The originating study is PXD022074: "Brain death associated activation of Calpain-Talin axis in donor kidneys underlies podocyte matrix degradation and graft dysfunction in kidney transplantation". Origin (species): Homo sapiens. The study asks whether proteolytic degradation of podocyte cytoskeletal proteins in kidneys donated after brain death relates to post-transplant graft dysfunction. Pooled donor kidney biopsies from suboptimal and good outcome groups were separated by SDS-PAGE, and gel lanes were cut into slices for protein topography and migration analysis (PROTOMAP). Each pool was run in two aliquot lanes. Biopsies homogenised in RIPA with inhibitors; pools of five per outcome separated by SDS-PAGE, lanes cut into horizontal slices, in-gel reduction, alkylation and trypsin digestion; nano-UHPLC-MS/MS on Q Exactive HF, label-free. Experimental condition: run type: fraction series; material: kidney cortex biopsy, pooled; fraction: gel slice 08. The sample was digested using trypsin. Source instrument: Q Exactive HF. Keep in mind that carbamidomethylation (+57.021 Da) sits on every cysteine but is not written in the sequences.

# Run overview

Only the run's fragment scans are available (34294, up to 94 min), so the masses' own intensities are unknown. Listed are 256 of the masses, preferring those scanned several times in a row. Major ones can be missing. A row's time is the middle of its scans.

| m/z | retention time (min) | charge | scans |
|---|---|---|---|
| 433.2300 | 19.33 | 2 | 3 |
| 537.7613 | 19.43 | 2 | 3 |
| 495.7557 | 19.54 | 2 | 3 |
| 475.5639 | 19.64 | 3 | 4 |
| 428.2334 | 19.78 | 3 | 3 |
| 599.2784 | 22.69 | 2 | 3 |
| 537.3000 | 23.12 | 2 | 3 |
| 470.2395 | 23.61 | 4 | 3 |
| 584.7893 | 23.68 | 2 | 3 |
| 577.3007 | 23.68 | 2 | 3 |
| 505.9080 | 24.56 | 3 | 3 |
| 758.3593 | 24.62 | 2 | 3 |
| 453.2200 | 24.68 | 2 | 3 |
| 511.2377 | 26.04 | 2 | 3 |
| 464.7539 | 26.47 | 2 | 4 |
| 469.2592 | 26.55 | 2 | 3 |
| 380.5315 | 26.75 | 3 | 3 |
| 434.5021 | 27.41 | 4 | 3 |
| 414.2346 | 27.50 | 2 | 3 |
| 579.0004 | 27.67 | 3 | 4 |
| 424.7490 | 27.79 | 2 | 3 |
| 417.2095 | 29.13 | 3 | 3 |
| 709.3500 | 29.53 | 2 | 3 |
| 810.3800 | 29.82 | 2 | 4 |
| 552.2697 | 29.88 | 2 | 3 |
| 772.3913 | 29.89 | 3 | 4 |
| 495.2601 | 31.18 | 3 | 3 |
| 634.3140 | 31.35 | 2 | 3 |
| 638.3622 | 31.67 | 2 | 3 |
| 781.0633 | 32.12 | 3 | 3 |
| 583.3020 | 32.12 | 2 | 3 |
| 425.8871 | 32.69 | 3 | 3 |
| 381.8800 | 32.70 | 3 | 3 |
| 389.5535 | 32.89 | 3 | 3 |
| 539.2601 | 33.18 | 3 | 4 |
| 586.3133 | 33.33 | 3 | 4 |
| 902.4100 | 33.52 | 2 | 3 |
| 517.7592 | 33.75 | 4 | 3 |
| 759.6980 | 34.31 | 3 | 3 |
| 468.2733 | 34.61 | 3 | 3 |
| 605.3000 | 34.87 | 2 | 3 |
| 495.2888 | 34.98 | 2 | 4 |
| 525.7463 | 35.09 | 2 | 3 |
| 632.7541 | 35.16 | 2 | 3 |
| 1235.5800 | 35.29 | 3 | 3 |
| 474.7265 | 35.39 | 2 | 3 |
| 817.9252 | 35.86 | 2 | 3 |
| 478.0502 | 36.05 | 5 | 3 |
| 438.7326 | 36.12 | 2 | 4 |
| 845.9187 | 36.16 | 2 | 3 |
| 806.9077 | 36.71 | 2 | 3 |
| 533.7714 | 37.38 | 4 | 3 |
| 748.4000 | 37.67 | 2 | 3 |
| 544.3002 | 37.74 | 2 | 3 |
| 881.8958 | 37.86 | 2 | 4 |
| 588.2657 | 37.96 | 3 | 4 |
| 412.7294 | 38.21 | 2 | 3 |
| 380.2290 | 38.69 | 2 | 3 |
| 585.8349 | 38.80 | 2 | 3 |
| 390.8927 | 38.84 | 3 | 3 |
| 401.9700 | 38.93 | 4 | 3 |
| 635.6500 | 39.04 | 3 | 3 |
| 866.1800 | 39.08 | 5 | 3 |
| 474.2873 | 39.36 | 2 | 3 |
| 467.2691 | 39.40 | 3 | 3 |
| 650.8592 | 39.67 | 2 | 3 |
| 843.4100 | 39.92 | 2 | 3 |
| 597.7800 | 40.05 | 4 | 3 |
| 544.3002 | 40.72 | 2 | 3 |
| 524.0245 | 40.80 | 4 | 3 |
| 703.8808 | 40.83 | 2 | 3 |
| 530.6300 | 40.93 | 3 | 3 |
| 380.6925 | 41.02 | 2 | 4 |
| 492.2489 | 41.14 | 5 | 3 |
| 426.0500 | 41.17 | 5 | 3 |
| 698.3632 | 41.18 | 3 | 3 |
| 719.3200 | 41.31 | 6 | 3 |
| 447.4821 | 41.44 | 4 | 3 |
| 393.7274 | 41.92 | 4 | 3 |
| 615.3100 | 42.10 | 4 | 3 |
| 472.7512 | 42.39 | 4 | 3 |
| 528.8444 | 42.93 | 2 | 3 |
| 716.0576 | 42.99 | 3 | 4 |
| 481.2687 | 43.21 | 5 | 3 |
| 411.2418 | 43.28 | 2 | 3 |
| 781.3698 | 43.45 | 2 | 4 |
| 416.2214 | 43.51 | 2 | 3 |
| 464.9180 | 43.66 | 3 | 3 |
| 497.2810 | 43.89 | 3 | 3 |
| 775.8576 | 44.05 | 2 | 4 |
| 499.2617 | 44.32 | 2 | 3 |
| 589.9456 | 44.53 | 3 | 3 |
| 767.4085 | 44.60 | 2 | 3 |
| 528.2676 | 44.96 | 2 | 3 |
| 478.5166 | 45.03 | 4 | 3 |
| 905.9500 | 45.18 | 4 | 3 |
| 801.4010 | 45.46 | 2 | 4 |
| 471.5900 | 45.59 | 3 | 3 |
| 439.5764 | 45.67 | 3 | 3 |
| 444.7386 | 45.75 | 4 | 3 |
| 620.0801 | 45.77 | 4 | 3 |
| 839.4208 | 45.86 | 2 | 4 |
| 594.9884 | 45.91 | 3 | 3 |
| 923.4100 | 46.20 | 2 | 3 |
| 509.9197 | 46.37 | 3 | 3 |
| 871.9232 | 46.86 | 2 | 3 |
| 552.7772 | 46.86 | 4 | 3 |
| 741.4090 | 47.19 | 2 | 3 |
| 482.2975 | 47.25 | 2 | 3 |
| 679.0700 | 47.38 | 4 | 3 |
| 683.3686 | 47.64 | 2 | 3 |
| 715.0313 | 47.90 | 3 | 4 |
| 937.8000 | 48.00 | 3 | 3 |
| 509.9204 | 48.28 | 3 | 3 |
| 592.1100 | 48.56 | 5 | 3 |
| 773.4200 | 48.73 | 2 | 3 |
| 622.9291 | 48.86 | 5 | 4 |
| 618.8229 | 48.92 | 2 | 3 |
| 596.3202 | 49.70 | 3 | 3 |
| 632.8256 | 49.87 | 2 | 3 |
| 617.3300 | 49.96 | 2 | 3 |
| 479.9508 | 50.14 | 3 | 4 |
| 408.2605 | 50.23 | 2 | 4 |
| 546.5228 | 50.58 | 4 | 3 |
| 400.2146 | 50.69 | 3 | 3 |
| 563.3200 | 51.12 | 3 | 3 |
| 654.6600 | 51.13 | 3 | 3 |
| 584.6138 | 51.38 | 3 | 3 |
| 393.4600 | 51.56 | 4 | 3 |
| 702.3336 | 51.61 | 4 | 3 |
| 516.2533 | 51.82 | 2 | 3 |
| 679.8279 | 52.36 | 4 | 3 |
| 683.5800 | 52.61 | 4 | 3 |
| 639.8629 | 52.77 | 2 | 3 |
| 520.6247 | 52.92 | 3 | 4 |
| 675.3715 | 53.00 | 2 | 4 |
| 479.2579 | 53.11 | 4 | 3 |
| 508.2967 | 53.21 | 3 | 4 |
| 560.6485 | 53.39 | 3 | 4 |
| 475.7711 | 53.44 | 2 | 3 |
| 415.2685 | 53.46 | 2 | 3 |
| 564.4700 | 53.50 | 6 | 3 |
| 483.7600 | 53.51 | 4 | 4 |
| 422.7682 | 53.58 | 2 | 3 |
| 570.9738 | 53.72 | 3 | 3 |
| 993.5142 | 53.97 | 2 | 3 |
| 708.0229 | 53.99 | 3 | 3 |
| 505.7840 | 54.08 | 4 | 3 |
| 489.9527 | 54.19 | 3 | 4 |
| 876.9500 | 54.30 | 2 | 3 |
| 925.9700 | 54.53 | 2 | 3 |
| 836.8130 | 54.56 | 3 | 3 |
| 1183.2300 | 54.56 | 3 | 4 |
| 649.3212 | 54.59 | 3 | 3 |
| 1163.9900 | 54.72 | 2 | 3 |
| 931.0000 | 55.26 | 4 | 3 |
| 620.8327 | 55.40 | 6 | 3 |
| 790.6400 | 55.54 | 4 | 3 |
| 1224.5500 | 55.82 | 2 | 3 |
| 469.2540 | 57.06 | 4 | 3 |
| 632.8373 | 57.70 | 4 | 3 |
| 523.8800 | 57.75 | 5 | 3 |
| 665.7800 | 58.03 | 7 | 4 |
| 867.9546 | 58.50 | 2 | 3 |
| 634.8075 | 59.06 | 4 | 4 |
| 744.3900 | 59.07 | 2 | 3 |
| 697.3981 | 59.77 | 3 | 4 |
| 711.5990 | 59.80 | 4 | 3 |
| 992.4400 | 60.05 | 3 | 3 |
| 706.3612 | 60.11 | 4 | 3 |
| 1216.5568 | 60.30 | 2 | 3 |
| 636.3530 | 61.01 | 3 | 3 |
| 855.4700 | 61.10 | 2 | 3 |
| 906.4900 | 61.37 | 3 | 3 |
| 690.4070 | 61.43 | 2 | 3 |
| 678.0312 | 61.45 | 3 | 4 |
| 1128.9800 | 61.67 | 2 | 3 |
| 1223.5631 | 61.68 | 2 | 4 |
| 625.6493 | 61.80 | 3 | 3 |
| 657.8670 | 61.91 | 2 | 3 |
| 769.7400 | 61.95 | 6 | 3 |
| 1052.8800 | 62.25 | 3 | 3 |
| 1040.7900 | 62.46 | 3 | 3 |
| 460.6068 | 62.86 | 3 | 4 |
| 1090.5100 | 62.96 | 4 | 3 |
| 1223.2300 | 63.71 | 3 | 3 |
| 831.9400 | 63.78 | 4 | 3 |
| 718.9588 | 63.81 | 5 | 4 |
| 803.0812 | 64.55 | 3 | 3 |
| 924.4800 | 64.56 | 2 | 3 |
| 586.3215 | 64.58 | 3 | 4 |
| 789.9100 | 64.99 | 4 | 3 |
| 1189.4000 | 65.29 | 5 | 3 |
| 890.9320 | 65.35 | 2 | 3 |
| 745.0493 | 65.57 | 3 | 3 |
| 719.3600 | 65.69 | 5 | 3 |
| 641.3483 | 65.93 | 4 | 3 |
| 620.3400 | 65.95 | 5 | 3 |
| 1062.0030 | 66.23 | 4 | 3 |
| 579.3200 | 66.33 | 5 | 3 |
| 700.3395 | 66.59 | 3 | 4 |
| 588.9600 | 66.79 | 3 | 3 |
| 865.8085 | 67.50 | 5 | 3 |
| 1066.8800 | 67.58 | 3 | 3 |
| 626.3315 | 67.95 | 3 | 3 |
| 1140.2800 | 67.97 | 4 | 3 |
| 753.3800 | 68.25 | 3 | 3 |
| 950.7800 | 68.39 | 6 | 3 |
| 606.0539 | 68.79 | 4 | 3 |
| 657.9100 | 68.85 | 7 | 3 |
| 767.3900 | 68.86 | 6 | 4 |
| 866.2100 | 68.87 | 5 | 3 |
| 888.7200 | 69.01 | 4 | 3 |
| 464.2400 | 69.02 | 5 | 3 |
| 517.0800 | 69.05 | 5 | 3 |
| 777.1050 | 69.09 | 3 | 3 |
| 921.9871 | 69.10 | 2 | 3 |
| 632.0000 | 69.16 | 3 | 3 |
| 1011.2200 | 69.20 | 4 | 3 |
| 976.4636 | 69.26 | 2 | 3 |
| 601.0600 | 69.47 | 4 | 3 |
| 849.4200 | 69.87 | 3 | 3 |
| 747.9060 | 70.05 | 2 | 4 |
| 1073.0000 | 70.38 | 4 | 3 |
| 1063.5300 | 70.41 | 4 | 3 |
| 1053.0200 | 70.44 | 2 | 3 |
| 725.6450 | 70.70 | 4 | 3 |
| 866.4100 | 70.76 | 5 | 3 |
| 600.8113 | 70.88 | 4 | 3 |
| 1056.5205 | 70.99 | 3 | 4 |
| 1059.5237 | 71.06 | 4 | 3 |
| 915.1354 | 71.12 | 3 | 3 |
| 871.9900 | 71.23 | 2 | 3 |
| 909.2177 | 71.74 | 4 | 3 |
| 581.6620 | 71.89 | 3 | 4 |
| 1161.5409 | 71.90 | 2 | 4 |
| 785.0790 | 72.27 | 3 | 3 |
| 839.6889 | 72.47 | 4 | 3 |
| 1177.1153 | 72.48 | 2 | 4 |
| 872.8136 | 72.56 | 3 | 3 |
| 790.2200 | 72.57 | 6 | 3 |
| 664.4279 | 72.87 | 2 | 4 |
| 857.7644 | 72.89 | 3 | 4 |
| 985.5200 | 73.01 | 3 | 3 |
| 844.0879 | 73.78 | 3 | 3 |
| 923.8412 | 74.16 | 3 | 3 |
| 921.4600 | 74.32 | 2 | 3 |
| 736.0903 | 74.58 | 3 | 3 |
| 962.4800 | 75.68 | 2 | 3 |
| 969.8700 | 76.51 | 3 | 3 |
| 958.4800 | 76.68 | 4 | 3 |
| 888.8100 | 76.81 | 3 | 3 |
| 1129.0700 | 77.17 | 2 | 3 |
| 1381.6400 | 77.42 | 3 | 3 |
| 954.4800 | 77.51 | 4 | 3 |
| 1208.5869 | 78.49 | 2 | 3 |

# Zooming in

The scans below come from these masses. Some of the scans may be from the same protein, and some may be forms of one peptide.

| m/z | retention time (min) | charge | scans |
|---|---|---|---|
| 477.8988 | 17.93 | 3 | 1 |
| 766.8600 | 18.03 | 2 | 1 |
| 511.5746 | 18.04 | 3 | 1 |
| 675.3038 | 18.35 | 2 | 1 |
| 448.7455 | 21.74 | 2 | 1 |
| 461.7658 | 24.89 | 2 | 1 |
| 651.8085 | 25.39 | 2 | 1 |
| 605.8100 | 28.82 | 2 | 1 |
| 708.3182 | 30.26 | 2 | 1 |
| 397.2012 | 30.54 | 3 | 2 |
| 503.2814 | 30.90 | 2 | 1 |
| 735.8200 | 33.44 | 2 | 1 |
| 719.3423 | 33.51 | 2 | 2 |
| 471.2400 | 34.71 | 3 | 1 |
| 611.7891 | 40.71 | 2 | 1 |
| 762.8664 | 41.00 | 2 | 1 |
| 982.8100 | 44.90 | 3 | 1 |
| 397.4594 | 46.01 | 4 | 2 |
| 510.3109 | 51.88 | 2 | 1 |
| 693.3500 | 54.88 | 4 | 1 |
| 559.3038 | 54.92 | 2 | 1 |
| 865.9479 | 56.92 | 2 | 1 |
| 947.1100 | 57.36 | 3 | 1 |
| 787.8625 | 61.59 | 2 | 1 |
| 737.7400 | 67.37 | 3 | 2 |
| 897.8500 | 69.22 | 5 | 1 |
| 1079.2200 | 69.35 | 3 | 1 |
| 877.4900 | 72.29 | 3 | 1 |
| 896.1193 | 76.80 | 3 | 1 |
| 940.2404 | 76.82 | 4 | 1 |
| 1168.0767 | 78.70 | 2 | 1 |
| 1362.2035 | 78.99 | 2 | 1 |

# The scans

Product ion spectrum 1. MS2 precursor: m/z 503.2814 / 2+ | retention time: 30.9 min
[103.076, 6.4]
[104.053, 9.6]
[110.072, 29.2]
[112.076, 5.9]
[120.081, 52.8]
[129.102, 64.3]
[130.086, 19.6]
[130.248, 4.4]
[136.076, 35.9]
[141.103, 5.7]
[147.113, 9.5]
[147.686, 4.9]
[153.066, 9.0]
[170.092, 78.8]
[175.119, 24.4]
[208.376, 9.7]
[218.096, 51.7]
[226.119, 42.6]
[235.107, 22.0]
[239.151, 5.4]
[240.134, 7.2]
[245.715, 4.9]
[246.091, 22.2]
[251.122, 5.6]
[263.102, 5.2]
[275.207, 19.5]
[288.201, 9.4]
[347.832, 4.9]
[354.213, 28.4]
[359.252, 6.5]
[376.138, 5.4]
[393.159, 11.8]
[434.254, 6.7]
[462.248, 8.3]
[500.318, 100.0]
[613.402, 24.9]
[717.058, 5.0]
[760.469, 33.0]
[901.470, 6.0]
Ion assignments:
104.053  imm M
120.081  imm F
129.102  y1-H2O+
130.086  y1-NH3+
147.113  y1+
218.096  a2+
226.119  internal PQ
246.091  b2+
275.207  y2+
354.213  internal PQK
393.159  b3+
500.318  y4+
613.402  y5+
760.469  y6+
Possible identities:
- NMFLPQKK (confidence 99%)
Protein: Cullin-5 (CUL5, Q93034)

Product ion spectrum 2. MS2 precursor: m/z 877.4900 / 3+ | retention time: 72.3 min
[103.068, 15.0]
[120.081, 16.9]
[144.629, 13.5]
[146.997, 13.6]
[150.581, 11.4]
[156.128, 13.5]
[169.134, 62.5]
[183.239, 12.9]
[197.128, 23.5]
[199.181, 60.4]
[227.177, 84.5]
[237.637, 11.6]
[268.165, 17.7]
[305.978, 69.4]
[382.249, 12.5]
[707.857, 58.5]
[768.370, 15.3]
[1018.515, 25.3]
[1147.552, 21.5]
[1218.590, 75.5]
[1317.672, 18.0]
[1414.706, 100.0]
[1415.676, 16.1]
Ion assignments: no ion series assigned
Possible identities: unidentified

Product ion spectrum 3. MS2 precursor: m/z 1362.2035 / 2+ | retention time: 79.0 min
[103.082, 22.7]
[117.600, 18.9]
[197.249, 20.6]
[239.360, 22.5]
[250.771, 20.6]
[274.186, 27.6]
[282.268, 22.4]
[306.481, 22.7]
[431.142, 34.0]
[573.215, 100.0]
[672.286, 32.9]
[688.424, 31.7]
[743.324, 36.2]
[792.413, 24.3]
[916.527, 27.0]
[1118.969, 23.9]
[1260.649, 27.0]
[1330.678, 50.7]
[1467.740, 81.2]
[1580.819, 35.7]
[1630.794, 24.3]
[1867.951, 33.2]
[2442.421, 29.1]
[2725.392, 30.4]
Ion assignments:
274.186  y2+
431.142  b4+
573.215  b6+
672.286  b7+
688.424  y6+
743.324  b8+
916.527  y8+
1330.678  y12+
1467.740  y13+
1580.819  y14+
Possible identities:
- DDEAAAVALSSLIHALDDLDMVAIVR (confidence 90%)
Protein: X-ray repair cross-complementing protein 5 (XRCC5, P13010)

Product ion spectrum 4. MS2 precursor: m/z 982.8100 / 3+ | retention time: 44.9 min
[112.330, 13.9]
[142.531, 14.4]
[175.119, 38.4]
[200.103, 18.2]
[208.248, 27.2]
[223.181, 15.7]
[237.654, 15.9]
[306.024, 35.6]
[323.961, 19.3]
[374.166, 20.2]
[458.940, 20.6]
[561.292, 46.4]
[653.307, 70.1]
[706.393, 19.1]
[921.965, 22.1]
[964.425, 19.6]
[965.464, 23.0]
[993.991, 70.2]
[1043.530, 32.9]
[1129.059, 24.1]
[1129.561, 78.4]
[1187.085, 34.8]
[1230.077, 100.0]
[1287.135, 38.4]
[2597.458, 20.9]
Ion assignments:
175.119  y1+
200.103  internal AQ
374.166  b4+
561.292  y5+
921.965  y19++
993.991  y21++
1043.530  y22++
1129.561  y24++
1187.085  y25++
1287.135  y27++
Possible identities:
- SSAQLSDGN[Deamidated]VGSGATGSRPEGLAAVDIGSER (confidence 45%)
- SSAQLSDGNVGSGATGSRPEGLAAVDIGSER with an M+1 precursor (confidence 35%)
Either deamidation, or the instrument picked a heavier isotope.
Protein: Zinc finger protein 185 (ZNF185, O15231), if the peptide is right

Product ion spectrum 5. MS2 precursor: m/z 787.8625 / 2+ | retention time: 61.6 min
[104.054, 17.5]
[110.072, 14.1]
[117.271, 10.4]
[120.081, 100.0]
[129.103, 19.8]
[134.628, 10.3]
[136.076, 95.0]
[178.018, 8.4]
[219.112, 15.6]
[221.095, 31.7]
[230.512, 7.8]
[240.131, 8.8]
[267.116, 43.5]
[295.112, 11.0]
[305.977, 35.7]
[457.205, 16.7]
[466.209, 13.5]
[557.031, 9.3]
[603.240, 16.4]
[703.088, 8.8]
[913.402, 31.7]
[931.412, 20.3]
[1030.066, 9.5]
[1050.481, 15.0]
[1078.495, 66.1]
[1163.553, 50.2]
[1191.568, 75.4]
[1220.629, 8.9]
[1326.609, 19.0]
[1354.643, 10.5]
Ion assignments:
104.054  imm M
120.081  imm F
136.076  imm Y
221.095  y2+
267.116  internal YM-CO
295.112  internal YM
457.205  b8-H2O++
466.209  b8++
603.240  b5+
913.402  b8-H2O+
931.412  b8+
1078.495  b9+
1191.568  b10+
1354.643  b11+
Possible identities:
- RDESDINTFIYMA (confidence 90%)
Protein: Cullin-5 (CUL5, Q93034)

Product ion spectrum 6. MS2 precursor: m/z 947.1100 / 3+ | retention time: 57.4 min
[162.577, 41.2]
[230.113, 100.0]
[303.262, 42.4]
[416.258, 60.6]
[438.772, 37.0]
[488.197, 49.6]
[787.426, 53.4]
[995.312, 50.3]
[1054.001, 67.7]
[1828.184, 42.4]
Ion assignments:
230.113  b2+
416.258  y3+
488.197  b4+
787.426  y6+
1054.001  y18++
Possible identities:
- TQEELMNSNQMSSDLSQKLEELQR with an M+1 precursor (confidence 55%)
Protein: Golgin subfamily A member 1 (GOLGA1, Q92805), if the peptide is right

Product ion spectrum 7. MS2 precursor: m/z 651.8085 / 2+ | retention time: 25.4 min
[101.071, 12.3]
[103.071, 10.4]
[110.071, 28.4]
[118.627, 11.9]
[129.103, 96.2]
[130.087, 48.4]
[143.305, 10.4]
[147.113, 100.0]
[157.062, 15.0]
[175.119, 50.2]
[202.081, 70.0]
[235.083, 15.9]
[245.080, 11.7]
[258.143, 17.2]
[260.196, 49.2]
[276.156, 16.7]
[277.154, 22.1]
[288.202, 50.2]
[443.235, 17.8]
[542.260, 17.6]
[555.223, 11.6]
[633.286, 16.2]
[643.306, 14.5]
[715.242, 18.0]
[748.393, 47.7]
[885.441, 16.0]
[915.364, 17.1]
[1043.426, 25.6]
Ion assignments:
101.071  imm Q
110.071  imm H
129.103  y1-H2O+
130.087  y1-NH3+
147.113  y1+
202.081  b2+
260.196  y2+
443.235  y7++
542.260  y9-H2O++
555.223  b5+
643.306  precursor-NH3++
715.242  b6+
748.393  y6+
915.364  b8+
1043.426  b9+
Possible identities:
- SNESHCSLQIK (confidence 99%)
Protein: Cap-specific mRNA (nucleoside-2'-O-)-methyltransferase 1 (CMTR1, Q8N1G2)

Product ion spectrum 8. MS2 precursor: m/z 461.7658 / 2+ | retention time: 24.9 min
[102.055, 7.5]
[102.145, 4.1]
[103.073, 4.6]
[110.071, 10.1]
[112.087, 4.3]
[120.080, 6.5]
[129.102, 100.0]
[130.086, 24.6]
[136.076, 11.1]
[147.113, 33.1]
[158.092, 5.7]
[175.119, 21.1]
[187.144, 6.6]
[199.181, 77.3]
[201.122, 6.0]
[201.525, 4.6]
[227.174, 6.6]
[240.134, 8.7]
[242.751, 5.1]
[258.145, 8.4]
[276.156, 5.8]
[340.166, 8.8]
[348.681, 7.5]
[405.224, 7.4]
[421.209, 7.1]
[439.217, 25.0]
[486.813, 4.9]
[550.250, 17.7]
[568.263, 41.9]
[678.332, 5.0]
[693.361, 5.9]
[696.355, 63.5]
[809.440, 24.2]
Ion assignments:
102.055  imm E
129.102  y1-H2O+
130.086  y1-NH3+
136.076  imm Y
147.113  y1+
199.181  a2+
227.174  b2+
258.145  y2-H2O+
276.156  y2+
340.166  y5-NH3++
348.681  y5++
405.224  y6++
421.209  y3-H2O+
439.217  y3+
550.250  y4-H2O+
568.263  y4+
696.355  y5+
809.440  y6+
Possible identities:
- LLKEYEK (confidence 99%)
Protein: DCC-interacting protein 13-alpha (APPL1, Q9UKG1)

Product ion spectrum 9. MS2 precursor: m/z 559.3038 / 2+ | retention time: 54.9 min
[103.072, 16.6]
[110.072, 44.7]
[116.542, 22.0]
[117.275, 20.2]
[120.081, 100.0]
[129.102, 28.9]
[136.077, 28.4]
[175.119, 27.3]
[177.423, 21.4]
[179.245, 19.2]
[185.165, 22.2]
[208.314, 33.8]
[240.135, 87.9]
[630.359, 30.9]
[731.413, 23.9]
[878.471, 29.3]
Ion assignments:
136.077  imm Y
175.119  y1+
240.135  b2+
731.413  b6+
878.471  y7+
Possible identities:
- [Gln->pyro-Glu]-QKYISKPDR (confidence 35%)
Protein: Homeobox protein DBX1 (DBX1, A6NMT0), if the peptide is right

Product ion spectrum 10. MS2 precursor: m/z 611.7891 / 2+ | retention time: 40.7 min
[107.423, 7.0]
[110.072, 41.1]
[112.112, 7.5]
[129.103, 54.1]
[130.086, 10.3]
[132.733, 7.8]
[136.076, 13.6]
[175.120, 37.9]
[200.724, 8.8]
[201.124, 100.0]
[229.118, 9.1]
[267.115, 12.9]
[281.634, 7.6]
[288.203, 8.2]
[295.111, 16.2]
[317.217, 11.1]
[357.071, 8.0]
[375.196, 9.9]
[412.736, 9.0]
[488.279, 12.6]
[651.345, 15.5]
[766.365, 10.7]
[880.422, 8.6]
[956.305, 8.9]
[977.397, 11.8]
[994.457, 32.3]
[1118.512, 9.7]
Ion assignments:
136.076  imm Y
175.120  y1+
201.124  a2+
229.118  b2+
375.196  y3+
488.279  y4+
651.345  y5+
766.365  y6+
880.422  y7+
994.457  y8+
Possible identities:
- DINNDYLAER (confidence 99%)
Protein: TBC domain-containing protein kinase-like protein (TBCK, Q8TEA7)

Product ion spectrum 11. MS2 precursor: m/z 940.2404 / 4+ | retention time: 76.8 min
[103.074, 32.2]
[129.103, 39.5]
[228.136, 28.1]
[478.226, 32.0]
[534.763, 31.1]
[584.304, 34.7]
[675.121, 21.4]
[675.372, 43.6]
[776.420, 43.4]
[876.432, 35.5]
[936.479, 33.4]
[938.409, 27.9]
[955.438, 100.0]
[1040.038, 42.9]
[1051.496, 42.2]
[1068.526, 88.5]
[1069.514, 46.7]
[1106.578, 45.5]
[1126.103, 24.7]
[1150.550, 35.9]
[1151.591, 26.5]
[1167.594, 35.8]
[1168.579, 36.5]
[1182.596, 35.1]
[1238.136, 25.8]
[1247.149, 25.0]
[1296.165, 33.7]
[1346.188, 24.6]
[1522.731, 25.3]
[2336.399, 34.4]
Ion assignments:
129.103  y1-H2O+
228.136  internal LN
478.226  b7++
534.763  b8++
584.304  b9++
675.372  y6+
776.420  y7+
876.432  y17++
938.409  b7-NH3+
955.438  b7+
1040.038  y20++
1051.496  b8-NH3+
1068.526  b8+
1106.578  y11+
1150.550  b9-NH3+
1167.594  b9+
1182.596  y23++
1238.136  y24-NH3++
1296.165  y25++
1346.188  b24-H2O++
1522.731  y15+
Possible identities:
- QLNHFWEIVVQDGITLITKEEASGSSVTAEEAKK (confidence 90%)
Protein: X-ray repair cross-complementing protein 5 (XRCC5, P13010)

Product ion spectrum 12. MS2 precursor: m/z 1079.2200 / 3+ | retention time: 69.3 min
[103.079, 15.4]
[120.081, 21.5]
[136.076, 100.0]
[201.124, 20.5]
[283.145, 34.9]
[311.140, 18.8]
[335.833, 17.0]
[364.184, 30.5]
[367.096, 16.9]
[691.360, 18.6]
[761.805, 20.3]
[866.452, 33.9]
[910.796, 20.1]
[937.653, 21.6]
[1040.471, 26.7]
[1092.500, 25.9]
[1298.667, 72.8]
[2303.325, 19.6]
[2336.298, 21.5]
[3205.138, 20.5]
Ion assignments: no ion series assigned
Possible identities: not identified

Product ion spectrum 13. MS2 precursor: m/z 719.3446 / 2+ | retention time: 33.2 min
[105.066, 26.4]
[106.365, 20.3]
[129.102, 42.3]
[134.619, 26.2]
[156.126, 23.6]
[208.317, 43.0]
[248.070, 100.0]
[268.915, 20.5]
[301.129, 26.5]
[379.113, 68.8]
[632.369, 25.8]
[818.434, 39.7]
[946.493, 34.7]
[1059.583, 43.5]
Ion assignments:
248.070  b2+
379.113  b3+
632.369  y5+
818.434  y7+
946.493  y8+
1059.583  y9+
Possible identities:
- SCMLQADSEKLR (confidence 90%)
Protein: Arf-GAP with coiled-coil, ANK repeat and PH domain-containing protein 2 (ACAP2, Q15057) (or a close relative)

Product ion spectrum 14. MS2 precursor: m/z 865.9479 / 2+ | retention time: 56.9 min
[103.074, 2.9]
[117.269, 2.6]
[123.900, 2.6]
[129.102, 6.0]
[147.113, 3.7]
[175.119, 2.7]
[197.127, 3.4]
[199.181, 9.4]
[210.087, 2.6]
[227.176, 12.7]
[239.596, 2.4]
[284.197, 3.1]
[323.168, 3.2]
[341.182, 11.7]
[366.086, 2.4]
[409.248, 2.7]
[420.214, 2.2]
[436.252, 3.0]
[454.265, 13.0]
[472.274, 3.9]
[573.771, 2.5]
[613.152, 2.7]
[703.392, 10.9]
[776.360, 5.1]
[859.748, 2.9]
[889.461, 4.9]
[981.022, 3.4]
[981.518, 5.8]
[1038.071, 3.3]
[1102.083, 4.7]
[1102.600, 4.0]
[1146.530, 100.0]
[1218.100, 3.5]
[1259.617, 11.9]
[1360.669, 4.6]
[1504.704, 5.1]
Ion assignments:
175.119  y1+
199.181  a2+
227.176  b2+
284.197  b3+
454.265  b5-H2O+
472.274  b5+
573.771  y9++
776.360  y6+
1146.530  y9+
1259.617  y10+
1360.669  y11+
1504.704  y13+
Possible identities:
- LLGSTIPLCSAQWER (confidence 99%)
Protein: Carnitine O-palmitoyltransferase 1, liver isoform (CPT1A, P50416)

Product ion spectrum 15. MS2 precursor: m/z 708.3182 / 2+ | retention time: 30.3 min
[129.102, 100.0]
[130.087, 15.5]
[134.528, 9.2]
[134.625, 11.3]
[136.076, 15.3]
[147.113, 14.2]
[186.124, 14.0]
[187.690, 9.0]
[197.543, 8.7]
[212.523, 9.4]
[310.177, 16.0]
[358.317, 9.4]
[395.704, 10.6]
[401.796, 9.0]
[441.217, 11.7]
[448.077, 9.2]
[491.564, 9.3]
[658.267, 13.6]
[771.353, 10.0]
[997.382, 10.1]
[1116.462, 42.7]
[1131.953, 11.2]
Ion assignments:
129.102  y1-H2O+
130.087  y1-NH3+
136.076  imm Y
147.113  y1+
310.177  y2+
441.217  y3+
658.267  y5+
771.353  y6+
1116.462  y9+
Possible identities:
- NGKTEDLGCMYK (confidence 99%)
Protein: Cullin-3 (CUL3, Q13618)

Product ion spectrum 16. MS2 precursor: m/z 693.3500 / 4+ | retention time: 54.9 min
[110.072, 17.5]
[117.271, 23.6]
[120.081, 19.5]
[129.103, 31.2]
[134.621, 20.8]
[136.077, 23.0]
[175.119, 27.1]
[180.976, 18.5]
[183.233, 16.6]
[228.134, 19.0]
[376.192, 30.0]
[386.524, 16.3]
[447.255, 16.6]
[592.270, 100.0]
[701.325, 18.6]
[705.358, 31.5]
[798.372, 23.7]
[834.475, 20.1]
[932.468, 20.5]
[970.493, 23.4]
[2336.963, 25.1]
Ion assignments:
110.072  imm H
175.119  y1+
228.134  internal NL
376.192  y3+
592.270  y5+
705.358  y6+
798.372  b15++
932.468  y8+
Possible identities:
- VAMKHPSAVTACNLDLENLITDSNR with an M+1 precursor (confidence 85%)
Protein: Coatomer subunit gamma-2 (COPG2, Q9UBF2)

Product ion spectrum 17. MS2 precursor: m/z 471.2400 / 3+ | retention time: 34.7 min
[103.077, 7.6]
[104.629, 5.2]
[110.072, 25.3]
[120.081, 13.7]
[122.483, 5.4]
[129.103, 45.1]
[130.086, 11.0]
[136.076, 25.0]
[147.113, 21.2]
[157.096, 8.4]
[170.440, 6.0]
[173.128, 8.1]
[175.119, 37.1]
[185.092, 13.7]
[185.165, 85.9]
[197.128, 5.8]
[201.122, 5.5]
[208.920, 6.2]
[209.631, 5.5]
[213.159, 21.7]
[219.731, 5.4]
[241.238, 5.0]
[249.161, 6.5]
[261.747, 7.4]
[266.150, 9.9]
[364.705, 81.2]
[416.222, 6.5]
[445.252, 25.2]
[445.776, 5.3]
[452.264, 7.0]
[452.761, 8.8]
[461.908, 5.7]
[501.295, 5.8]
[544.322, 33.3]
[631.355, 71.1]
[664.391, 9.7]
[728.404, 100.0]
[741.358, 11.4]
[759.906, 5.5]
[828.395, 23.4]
Ion assignments: no ion series assigned
Possible identities: not identified

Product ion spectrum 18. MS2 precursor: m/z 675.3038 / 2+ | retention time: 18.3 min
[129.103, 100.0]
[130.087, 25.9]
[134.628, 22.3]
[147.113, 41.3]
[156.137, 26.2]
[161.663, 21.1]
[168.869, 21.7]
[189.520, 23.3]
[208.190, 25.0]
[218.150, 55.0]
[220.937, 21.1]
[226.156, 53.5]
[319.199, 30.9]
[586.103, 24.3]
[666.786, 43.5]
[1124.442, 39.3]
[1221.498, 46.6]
Ion assignments:
129.103  y1-H2O+
130.087  y1-NH3+
147.113  y1+
218.150  y2+
226.156  b2+
319.199  y3+
666.786  precursor-NH3++
1124.442  y10+
1221.498  y11+
Possible identities:
- KPENSECDATAK (confidence 90%)
Protein: Sortilin (SORT1, Q99523)

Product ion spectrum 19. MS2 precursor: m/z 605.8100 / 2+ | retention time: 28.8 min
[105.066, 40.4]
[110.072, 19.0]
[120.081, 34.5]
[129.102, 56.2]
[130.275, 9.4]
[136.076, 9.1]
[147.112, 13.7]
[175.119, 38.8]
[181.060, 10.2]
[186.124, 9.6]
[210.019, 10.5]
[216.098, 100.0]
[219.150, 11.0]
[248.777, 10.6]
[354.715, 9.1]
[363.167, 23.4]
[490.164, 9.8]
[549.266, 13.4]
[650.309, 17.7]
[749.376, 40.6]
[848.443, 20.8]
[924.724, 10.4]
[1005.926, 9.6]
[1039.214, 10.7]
Ion assignments:
120.081  imm F
129.102  y1-H2O+
147.112  y1+
216.098  b2+
363.167  b3+
549.266  y5+
650.309  y6+
749.376  b7+
848.443  y8+
Possible identities:
- SQFVVTSNSNK (confidence 99%)
Protein: Suppressor of tumorigenicity 14 protein (ST14, Q9Y5Y6)

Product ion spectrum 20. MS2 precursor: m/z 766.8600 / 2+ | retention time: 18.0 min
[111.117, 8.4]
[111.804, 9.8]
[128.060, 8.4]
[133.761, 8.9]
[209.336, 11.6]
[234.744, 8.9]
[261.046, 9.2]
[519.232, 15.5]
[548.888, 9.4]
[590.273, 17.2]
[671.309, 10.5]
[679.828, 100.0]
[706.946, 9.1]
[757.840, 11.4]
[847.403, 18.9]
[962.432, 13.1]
Ion assignments:
519.232  y4+
590.273  y5+
671.309  y12-NH3++
679.828  y12++
757.840  precursor-H2O++
847.403  y7+
962.432  y8+
Possible identities:
- SSPGNKDKEAPCSR (confidence 90%)
Protein: Zinc finger protein 185 (ZNF185, O15231)

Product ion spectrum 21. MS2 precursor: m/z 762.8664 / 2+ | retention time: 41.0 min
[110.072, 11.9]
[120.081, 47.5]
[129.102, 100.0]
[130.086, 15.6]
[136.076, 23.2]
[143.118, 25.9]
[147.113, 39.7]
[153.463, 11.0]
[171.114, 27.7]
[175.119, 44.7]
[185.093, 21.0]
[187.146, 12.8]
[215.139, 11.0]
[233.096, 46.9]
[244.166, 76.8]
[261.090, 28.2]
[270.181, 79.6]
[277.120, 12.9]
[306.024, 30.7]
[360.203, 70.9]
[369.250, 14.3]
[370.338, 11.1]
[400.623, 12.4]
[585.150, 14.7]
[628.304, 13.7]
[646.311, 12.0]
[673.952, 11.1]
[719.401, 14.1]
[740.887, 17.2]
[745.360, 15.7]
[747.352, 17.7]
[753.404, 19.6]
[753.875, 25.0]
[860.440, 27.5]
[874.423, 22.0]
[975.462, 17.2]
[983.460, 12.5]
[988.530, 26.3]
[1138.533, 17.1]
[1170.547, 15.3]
Ion assignments:
120.081  imm F
129.102  y1-H2O+
130.086  y1-NH3+
147.113  y1+
233.096  a2+
244.166  y2+
261.090  b2+
628.304  y6-H2O+
646.311  y6+
747.352  y7+
860.440  y8+
988.530  y9+
Possible identities:
- EMFEKLTEEGSPK (confidence 99%)
Protein: Protein sel-1 homolog 1 (SEL1L, Q9UBV2)

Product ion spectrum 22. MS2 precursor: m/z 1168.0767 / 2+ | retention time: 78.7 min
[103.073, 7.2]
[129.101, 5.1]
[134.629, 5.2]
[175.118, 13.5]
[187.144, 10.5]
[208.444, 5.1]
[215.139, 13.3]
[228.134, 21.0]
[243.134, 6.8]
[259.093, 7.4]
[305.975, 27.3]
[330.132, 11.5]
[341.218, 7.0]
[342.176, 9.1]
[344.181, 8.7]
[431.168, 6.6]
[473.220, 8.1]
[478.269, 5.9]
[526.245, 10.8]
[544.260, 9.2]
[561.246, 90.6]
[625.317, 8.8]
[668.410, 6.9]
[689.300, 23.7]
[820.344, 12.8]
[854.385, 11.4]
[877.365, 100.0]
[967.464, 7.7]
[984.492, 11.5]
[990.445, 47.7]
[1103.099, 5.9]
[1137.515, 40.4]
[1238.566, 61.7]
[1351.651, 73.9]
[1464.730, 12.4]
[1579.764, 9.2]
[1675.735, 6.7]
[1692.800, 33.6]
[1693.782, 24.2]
Ion assignments:
175.118  y1+
187.144  a2+
215.139  b2+
228.134  internal NI
243.134  internal LE
259.093  internal EE
330.132  internal EEA
341.218  internal NII
342.176  internal NNI
344.181  b3+
473.220  b4+
526.245  b5-H2O+
544.260  b5+
561.246  y4+
625.317  b6-H2O+
689.300  y5+
820.344  y6+
854.385  b8-NH3+
877.365  y7+
967.464  b9-NH3+
984.492  b9+
990.445  y8+
1137.515  y9+
1238.566  y10+
1351.651  y11+
1464.730  y12+
1692.800  y14+
Possible identities:
- TLEEAVNNIITFLGMQPCER (confidence 99%)
Protein: Coatomer subunit gamma-2 (COPG2, Q9UBF2)

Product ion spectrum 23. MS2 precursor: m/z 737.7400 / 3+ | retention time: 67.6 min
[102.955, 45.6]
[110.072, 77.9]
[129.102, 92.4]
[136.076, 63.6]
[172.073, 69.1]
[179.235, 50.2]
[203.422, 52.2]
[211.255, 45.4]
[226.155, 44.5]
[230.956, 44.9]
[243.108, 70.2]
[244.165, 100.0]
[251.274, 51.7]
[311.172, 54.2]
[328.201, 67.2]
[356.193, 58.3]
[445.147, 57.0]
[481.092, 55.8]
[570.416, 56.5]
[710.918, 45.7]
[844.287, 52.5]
Ion assignments:
110.072  imm H
129.102  y1-H2O+
136.076  imm Y
172.073  b3+
226.155  y2-H2O+
243.108  b4+
244.165  y2+
328.201  a5+
356.193  b5+
Possible identities:
- GGGALLGDRWILTAAHTLYPK with an M+1 precursor (confidence 60%)
Protein: Complement C1r subcomponent (C1R, P00736) (or a close relative), if the peptide is right

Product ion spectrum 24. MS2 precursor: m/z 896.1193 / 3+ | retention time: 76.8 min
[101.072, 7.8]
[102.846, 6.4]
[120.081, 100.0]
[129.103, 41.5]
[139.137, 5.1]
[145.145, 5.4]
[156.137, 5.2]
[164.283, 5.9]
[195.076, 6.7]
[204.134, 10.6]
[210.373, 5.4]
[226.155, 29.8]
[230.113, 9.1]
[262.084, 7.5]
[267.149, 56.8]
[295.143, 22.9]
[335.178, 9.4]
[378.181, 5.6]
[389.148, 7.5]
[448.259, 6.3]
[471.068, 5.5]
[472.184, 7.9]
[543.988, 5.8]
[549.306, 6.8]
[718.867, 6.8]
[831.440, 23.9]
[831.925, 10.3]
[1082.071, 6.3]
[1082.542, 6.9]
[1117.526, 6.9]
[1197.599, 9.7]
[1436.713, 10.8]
Ion assignments:
101.072  imm Q
120.081  imm F
129.103  y1-H2O+
204.134  y2+
226.155  internal PK
230.113  internal TQ
267.149  a2+
295.143  b2+
335.178  y3+
378.181  b3-H2O+
389.148  internal CDI
448.259  y4+
549.306  y5+
718.867  y12++
831.440  y14++
1436.713  y12+
Possible identities:
- FFTQCDILPKPFCQLEITLMGK (confidence 90%)
Protein: Cullin-5 (CUL5, Q93034)

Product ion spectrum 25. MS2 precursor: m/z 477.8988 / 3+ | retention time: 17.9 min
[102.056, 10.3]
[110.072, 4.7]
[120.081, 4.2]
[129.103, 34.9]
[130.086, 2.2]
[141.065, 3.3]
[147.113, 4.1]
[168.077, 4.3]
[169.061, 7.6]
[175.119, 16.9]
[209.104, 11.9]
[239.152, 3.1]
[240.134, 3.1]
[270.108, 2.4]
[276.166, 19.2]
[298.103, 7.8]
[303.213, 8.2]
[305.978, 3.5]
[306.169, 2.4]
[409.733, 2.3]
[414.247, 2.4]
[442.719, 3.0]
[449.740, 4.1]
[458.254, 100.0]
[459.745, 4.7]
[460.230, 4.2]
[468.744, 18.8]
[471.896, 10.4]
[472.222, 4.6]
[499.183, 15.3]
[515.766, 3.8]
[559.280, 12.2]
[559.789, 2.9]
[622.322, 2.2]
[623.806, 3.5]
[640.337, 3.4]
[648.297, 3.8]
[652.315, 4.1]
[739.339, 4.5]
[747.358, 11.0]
Ion assignments:
102.056  imm E
168.077  b2-H2O+
169.061  b2-NH3+
175.119  y1+
276.166  y2+
298.103  b3-NH3+
414.247  internal ERK
449.740  y7-NH3++
458.254  y7++
471.896  precursor-H2O+++
472.222  precursor-NH3+++
499.183  b5-H2O+
515.766  y8++
559.280  y9++
623.806  y10++
640.337  internal PERKE
652.315  y11++
Possible identities:
- QGESDPERKETR (confidence 99%)
Protein: Cullin-3 (CUL3, Q13618)

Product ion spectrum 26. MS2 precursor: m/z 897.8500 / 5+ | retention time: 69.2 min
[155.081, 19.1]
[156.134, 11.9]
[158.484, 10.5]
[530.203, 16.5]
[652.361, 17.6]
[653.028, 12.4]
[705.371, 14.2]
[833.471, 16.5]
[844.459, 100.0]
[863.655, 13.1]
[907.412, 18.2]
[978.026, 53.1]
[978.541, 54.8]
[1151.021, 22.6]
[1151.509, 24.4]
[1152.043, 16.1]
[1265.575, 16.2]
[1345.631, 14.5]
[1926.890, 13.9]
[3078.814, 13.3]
Ion assignments:
155.081  internal PG
530.203  internal PSTED
652.361  y18+++
705.371  y6+
833.471  y7+
844.459  y15++
907.412  b15++
978.026  y18++
1151.021  b20++
1345.631  b11+
Possible identities:
- FLELGKEEDFHPELESLDGDLDPGLPSTEDVILKTEQVTK with an M+2 precursor (confidence 60%)
Protein: ARF GTPase-activating protein GIT1 (GIT1, Q9Y2X7), if the peptide is right

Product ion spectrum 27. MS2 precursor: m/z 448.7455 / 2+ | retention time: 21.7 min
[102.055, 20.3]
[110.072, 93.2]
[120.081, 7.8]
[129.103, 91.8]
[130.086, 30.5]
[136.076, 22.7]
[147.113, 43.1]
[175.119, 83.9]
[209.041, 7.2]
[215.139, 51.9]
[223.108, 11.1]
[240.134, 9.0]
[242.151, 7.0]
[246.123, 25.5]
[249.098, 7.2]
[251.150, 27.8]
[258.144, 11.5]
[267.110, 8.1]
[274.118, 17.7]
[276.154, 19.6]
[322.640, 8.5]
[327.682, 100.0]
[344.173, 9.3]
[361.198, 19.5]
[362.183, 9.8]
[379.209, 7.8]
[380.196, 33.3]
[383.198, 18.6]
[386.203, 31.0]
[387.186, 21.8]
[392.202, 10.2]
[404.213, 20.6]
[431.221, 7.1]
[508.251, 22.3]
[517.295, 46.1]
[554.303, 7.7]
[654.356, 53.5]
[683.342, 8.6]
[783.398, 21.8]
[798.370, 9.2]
Ion assignments:
102.055  imm E
110.072  imm H
129.103  y1-H2O+
130.086  y1-NH3+
147.113  y1+
215.139  a2+
242.151  internal LQ
249.098  internal EH-H2O
251.150  internal HL
258.144  y2-H2O+
267.110  internal EH
276.154  y2+
327.682  y5++
362.183  b3-H2O+
379.209  internal HLQ
380.196  b3+
383.198  y6-H2O++
386.203  y3-H2O+
387.186  y3-NH3+
392.202  y6++
404.213  y3+
508.251  internal EHLQ
517.295  y4+
654.356  y5+
783.398  y6+
Possible identities:
- LEHLQEK (confidence 65%)
- IEHLQEK (confidence 30%)
Leucine and isoleucine cannot be told apart here.
Protein: Sarcolemmal membrane-associated protein (SLMAP, Q14BN4) (or a close relative)

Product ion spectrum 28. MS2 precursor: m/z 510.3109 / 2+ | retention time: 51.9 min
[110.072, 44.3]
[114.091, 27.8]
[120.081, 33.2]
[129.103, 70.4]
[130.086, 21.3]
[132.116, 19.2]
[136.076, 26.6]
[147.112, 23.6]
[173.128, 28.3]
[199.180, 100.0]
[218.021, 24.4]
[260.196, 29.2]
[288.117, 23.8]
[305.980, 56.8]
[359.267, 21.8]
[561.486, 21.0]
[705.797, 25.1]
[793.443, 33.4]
Ion assignments:
120.081  imm F
129.103  y1-H2O+
130.086  y1-NH3+
147.112  y1+
199.180  a2+
260.196  y2+
288.117  internal SEA
359.267  y3+
793.443  y7+
Possible identities:
- LLSEAFVIK (confidence 85%)
Protein: Tetratricopeptide repeat protein 7A (TTC7A, Q9ULT0)

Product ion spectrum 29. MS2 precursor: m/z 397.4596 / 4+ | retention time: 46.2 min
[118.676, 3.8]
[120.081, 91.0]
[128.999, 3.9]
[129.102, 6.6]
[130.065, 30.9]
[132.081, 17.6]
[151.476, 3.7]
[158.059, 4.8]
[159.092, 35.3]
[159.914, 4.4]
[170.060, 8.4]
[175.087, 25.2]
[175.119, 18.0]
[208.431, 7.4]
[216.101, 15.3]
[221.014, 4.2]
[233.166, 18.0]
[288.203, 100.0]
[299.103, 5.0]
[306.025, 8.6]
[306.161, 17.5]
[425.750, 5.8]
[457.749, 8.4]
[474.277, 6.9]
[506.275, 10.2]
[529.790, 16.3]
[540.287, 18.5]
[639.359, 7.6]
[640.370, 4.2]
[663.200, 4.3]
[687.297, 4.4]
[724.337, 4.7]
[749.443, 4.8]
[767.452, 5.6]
Ion assignments:
120.081  imm F
159.092  imm W
175.119  y1+
233.166  a2+
288.203  y2+
425.750  y7-CH4SO++
457.749  y7++
474.277  y8-CH4SO++
506.275  y8++
540.287  y4+
639.359  y5+
749.443  y6-H2O+
767.452  y6+
Possible identities:
- LFWEPM[Oxidation]KVHDIR (confidence 99%)
Protein: Glutathione peroxidase 3 (GPX3, P22352) (or a close relative)

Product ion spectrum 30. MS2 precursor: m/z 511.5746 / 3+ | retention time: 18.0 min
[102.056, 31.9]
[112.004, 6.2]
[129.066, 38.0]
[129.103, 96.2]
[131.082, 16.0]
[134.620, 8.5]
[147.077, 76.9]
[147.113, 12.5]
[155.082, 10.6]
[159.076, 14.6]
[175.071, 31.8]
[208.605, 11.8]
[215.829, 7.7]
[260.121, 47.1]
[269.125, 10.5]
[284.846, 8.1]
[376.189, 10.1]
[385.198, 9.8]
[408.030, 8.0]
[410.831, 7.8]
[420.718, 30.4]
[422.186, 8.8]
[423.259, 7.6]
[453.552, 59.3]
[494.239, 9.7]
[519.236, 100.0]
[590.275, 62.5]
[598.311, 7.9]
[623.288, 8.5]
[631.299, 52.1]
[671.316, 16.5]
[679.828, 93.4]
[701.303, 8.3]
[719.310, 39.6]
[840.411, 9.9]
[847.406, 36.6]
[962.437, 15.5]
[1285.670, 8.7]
Same neutral mass as scan 20, at another charge and at about the same time. Shared peaks include scan 20's y4+, y5+, y7+, y8+ and y12++.
Ion assignments:
102.056  imm E
147.077  a2+
155.082  internal PG
175.071  b2+
260.121  y4++
269.125  internal PGN
422.186  y3+
453.552  y12+++
519.236  y4+
590.275  y5+
631.299  y11++
671.316  y12-NH3++
679.828  y12++
701.303  y6-H2O+
719.310  y6+
847.406  y7+
962.437  y8+
Possible identities:
- SSPGNKDKEAPCSR (confidence 99%)
Protein: Zinc finger protein 185 (ZNF185, O15231)

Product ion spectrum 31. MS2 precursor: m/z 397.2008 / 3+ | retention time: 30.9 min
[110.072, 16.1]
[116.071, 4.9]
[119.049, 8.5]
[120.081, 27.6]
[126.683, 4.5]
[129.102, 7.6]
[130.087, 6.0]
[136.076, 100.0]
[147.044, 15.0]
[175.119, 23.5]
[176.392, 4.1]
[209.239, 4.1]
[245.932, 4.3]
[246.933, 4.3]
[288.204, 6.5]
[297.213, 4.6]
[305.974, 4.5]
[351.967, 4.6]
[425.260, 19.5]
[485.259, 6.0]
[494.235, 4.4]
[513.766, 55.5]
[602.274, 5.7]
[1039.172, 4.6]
Ion assignments:
110.072  imm H
136.076  imm Y
175.119  y1+
288.204  y2+
425.260  y3+
485.259  y7++
513.766  y8++
Possible identities:
- YGCIRDHLR (confidence 99%)
Protein: Cullin-3 (CUL3, Q13618)

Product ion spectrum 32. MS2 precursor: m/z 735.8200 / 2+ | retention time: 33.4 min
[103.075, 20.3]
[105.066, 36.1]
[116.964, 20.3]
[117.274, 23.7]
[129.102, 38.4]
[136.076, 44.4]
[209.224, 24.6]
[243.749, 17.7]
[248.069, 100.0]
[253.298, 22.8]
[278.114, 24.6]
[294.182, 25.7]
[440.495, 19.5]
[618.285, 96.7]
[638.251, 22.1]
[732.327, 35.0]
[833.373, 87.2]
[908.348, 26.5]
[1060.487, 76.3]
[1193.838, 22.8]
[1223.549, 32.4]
Ion assignments:
136.076  imm Y
248.069  b2+
278.114  internal YN
618.285  y6+
638.251  b5+
732.327  y7+
833.373  y8+
1060.487  y10+
1223.549  y11+
Possible identities:
- SCYNLTNPSDSGR (confidence 90%)
Protein: Tetratricopeptide repeat protein 7B (TTC7B, Q86TV6)

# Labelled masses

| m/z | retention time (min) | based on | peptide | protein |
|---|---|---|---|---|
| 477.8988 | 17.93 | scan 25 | QGESDPERKETR | CUL3 |
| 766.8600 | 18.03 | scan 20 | SSPGNKDKEAPCSR | ZNF185 |
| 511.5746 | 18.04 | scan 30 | SSPGNKDKEAPCSR | ZNF185 |
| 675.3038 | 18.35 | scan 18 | KPENSECDATAK | SORT1 |
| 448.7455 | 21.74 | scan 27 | LEHLQEK (I or L uncertain) | SLMAP (or a close relative) |
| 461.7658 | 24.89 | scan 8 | LLKEYEK | APPL1 |
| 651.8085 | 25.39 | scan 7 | SNESHCSLQIK | CMTR1 |
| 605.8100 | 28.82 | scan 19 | SQFVVTSNSNK | ST14 |
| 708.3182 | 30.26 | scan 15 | NGKTEDLGCMYK | CUL3 |
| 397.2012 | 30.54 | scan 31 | YGCIRDHLR | CUL3 |
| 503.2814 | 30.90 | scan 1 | NMFLPQKK | CUL5 |
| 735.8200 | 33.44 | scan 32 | SCYNLTNPSDSGR | TTC7B |
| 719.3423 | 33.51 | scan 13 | SCMLQADSEKLR | ACAP2 (or a close relative) |
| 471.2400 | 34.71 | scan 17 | unassigned | - |
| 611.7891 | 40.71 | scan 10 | DINNDYLAER | TBCK |
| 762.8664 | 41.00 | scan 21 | EMFEKLTEEGSPK | SEL1L |
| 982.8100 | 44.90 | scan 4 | SSAQLSDGN[Deamidated]VGSGATGSRPEGLAAVDIGSER (only a guess) | ZNF185, if the peptide is right |
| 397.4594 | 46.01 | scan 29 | LFWEPM[Oxidation]KVHDIR | GPX3 (or a close relative) |
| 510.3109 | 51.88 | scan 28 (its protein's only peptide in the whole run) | LLSEAFVIK | TTC7A (rests on one peptide) |
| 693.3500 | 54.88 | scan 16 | VAMKHPSAVTACNLDLENLITDSNR with an M+1 precursor | COPG2 |
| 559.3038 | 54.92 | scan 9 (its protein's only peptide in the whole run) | [Gln->pyro-Glu]-QKYISKPDR (only a guess) | DBX1, if the peptide is right (rests on one peptide) |
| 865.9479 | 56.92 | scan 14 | LLGSTIPLCSAQWER | CPT1A |
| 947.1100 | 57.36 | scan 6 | TQEELMNSNQMSSDLSQKLEELQR with an M+1 precursor (uncertain) | GOLGA1, if the peptide is right |
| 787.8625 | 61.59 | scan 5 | RDESDINTFIYMA | CUL5 |
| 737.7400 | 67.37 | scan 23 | GGGALLGDRWILTAAHTLYPK with an M+1 precursor (uncertain) | C1R (or a close relative), if the peptide is right |
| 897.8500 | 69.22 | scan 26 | FLELGKEEDFHPELESLDGDLDPGLPSTEDVILKTEQVTK with an M+2 precursor (uncertain) | GIT1, if the peptide is right |
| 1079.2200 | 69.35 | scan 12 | unassigned | - |
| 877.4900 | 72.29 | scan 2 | unassigned | - |
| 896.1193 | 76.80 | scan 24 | FFTQCDILPKPFCQLEITLMGK | CUL5 |
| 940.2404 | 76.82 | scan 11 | QLNHFWEIVVQDGITLITKEEASGSSVTAEEAKK | XRCC5 |
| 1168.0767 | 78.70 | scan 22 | TLEEAVNNIITFLGMQPCER | COPG2 |
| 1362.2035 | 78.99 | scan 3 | DDEAAAVALSSLIHALDDLDMVAIVR | XRCC5 |

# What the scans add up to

- Scans 1, 5 and 24: 3 peptides of Cullin-5 (CUL5, Q93034). These scans cover residues 100-121, 744-751 and 768-780 of its 780 residues.
- Scans 3 and 11: 2 peptides of X-ray repair cross-complementing protein 5 (XRCC5, P13010). These scans cover residues 369-394 and 670-703 of its 732 residues.
- Scans 15, 25 and 31: 3 peptides of Cullin-3 (CUL3, Q13618). These scans cover residues 154-162, 290-301 and 681-692 of its 768 residues.
- Scans 16 and 22: 2 peptides of Coatomer subunit gamma-2 (COPG2, Q9UBF2). These scans cover residues 314-338 and 793-812 of its 871 residues.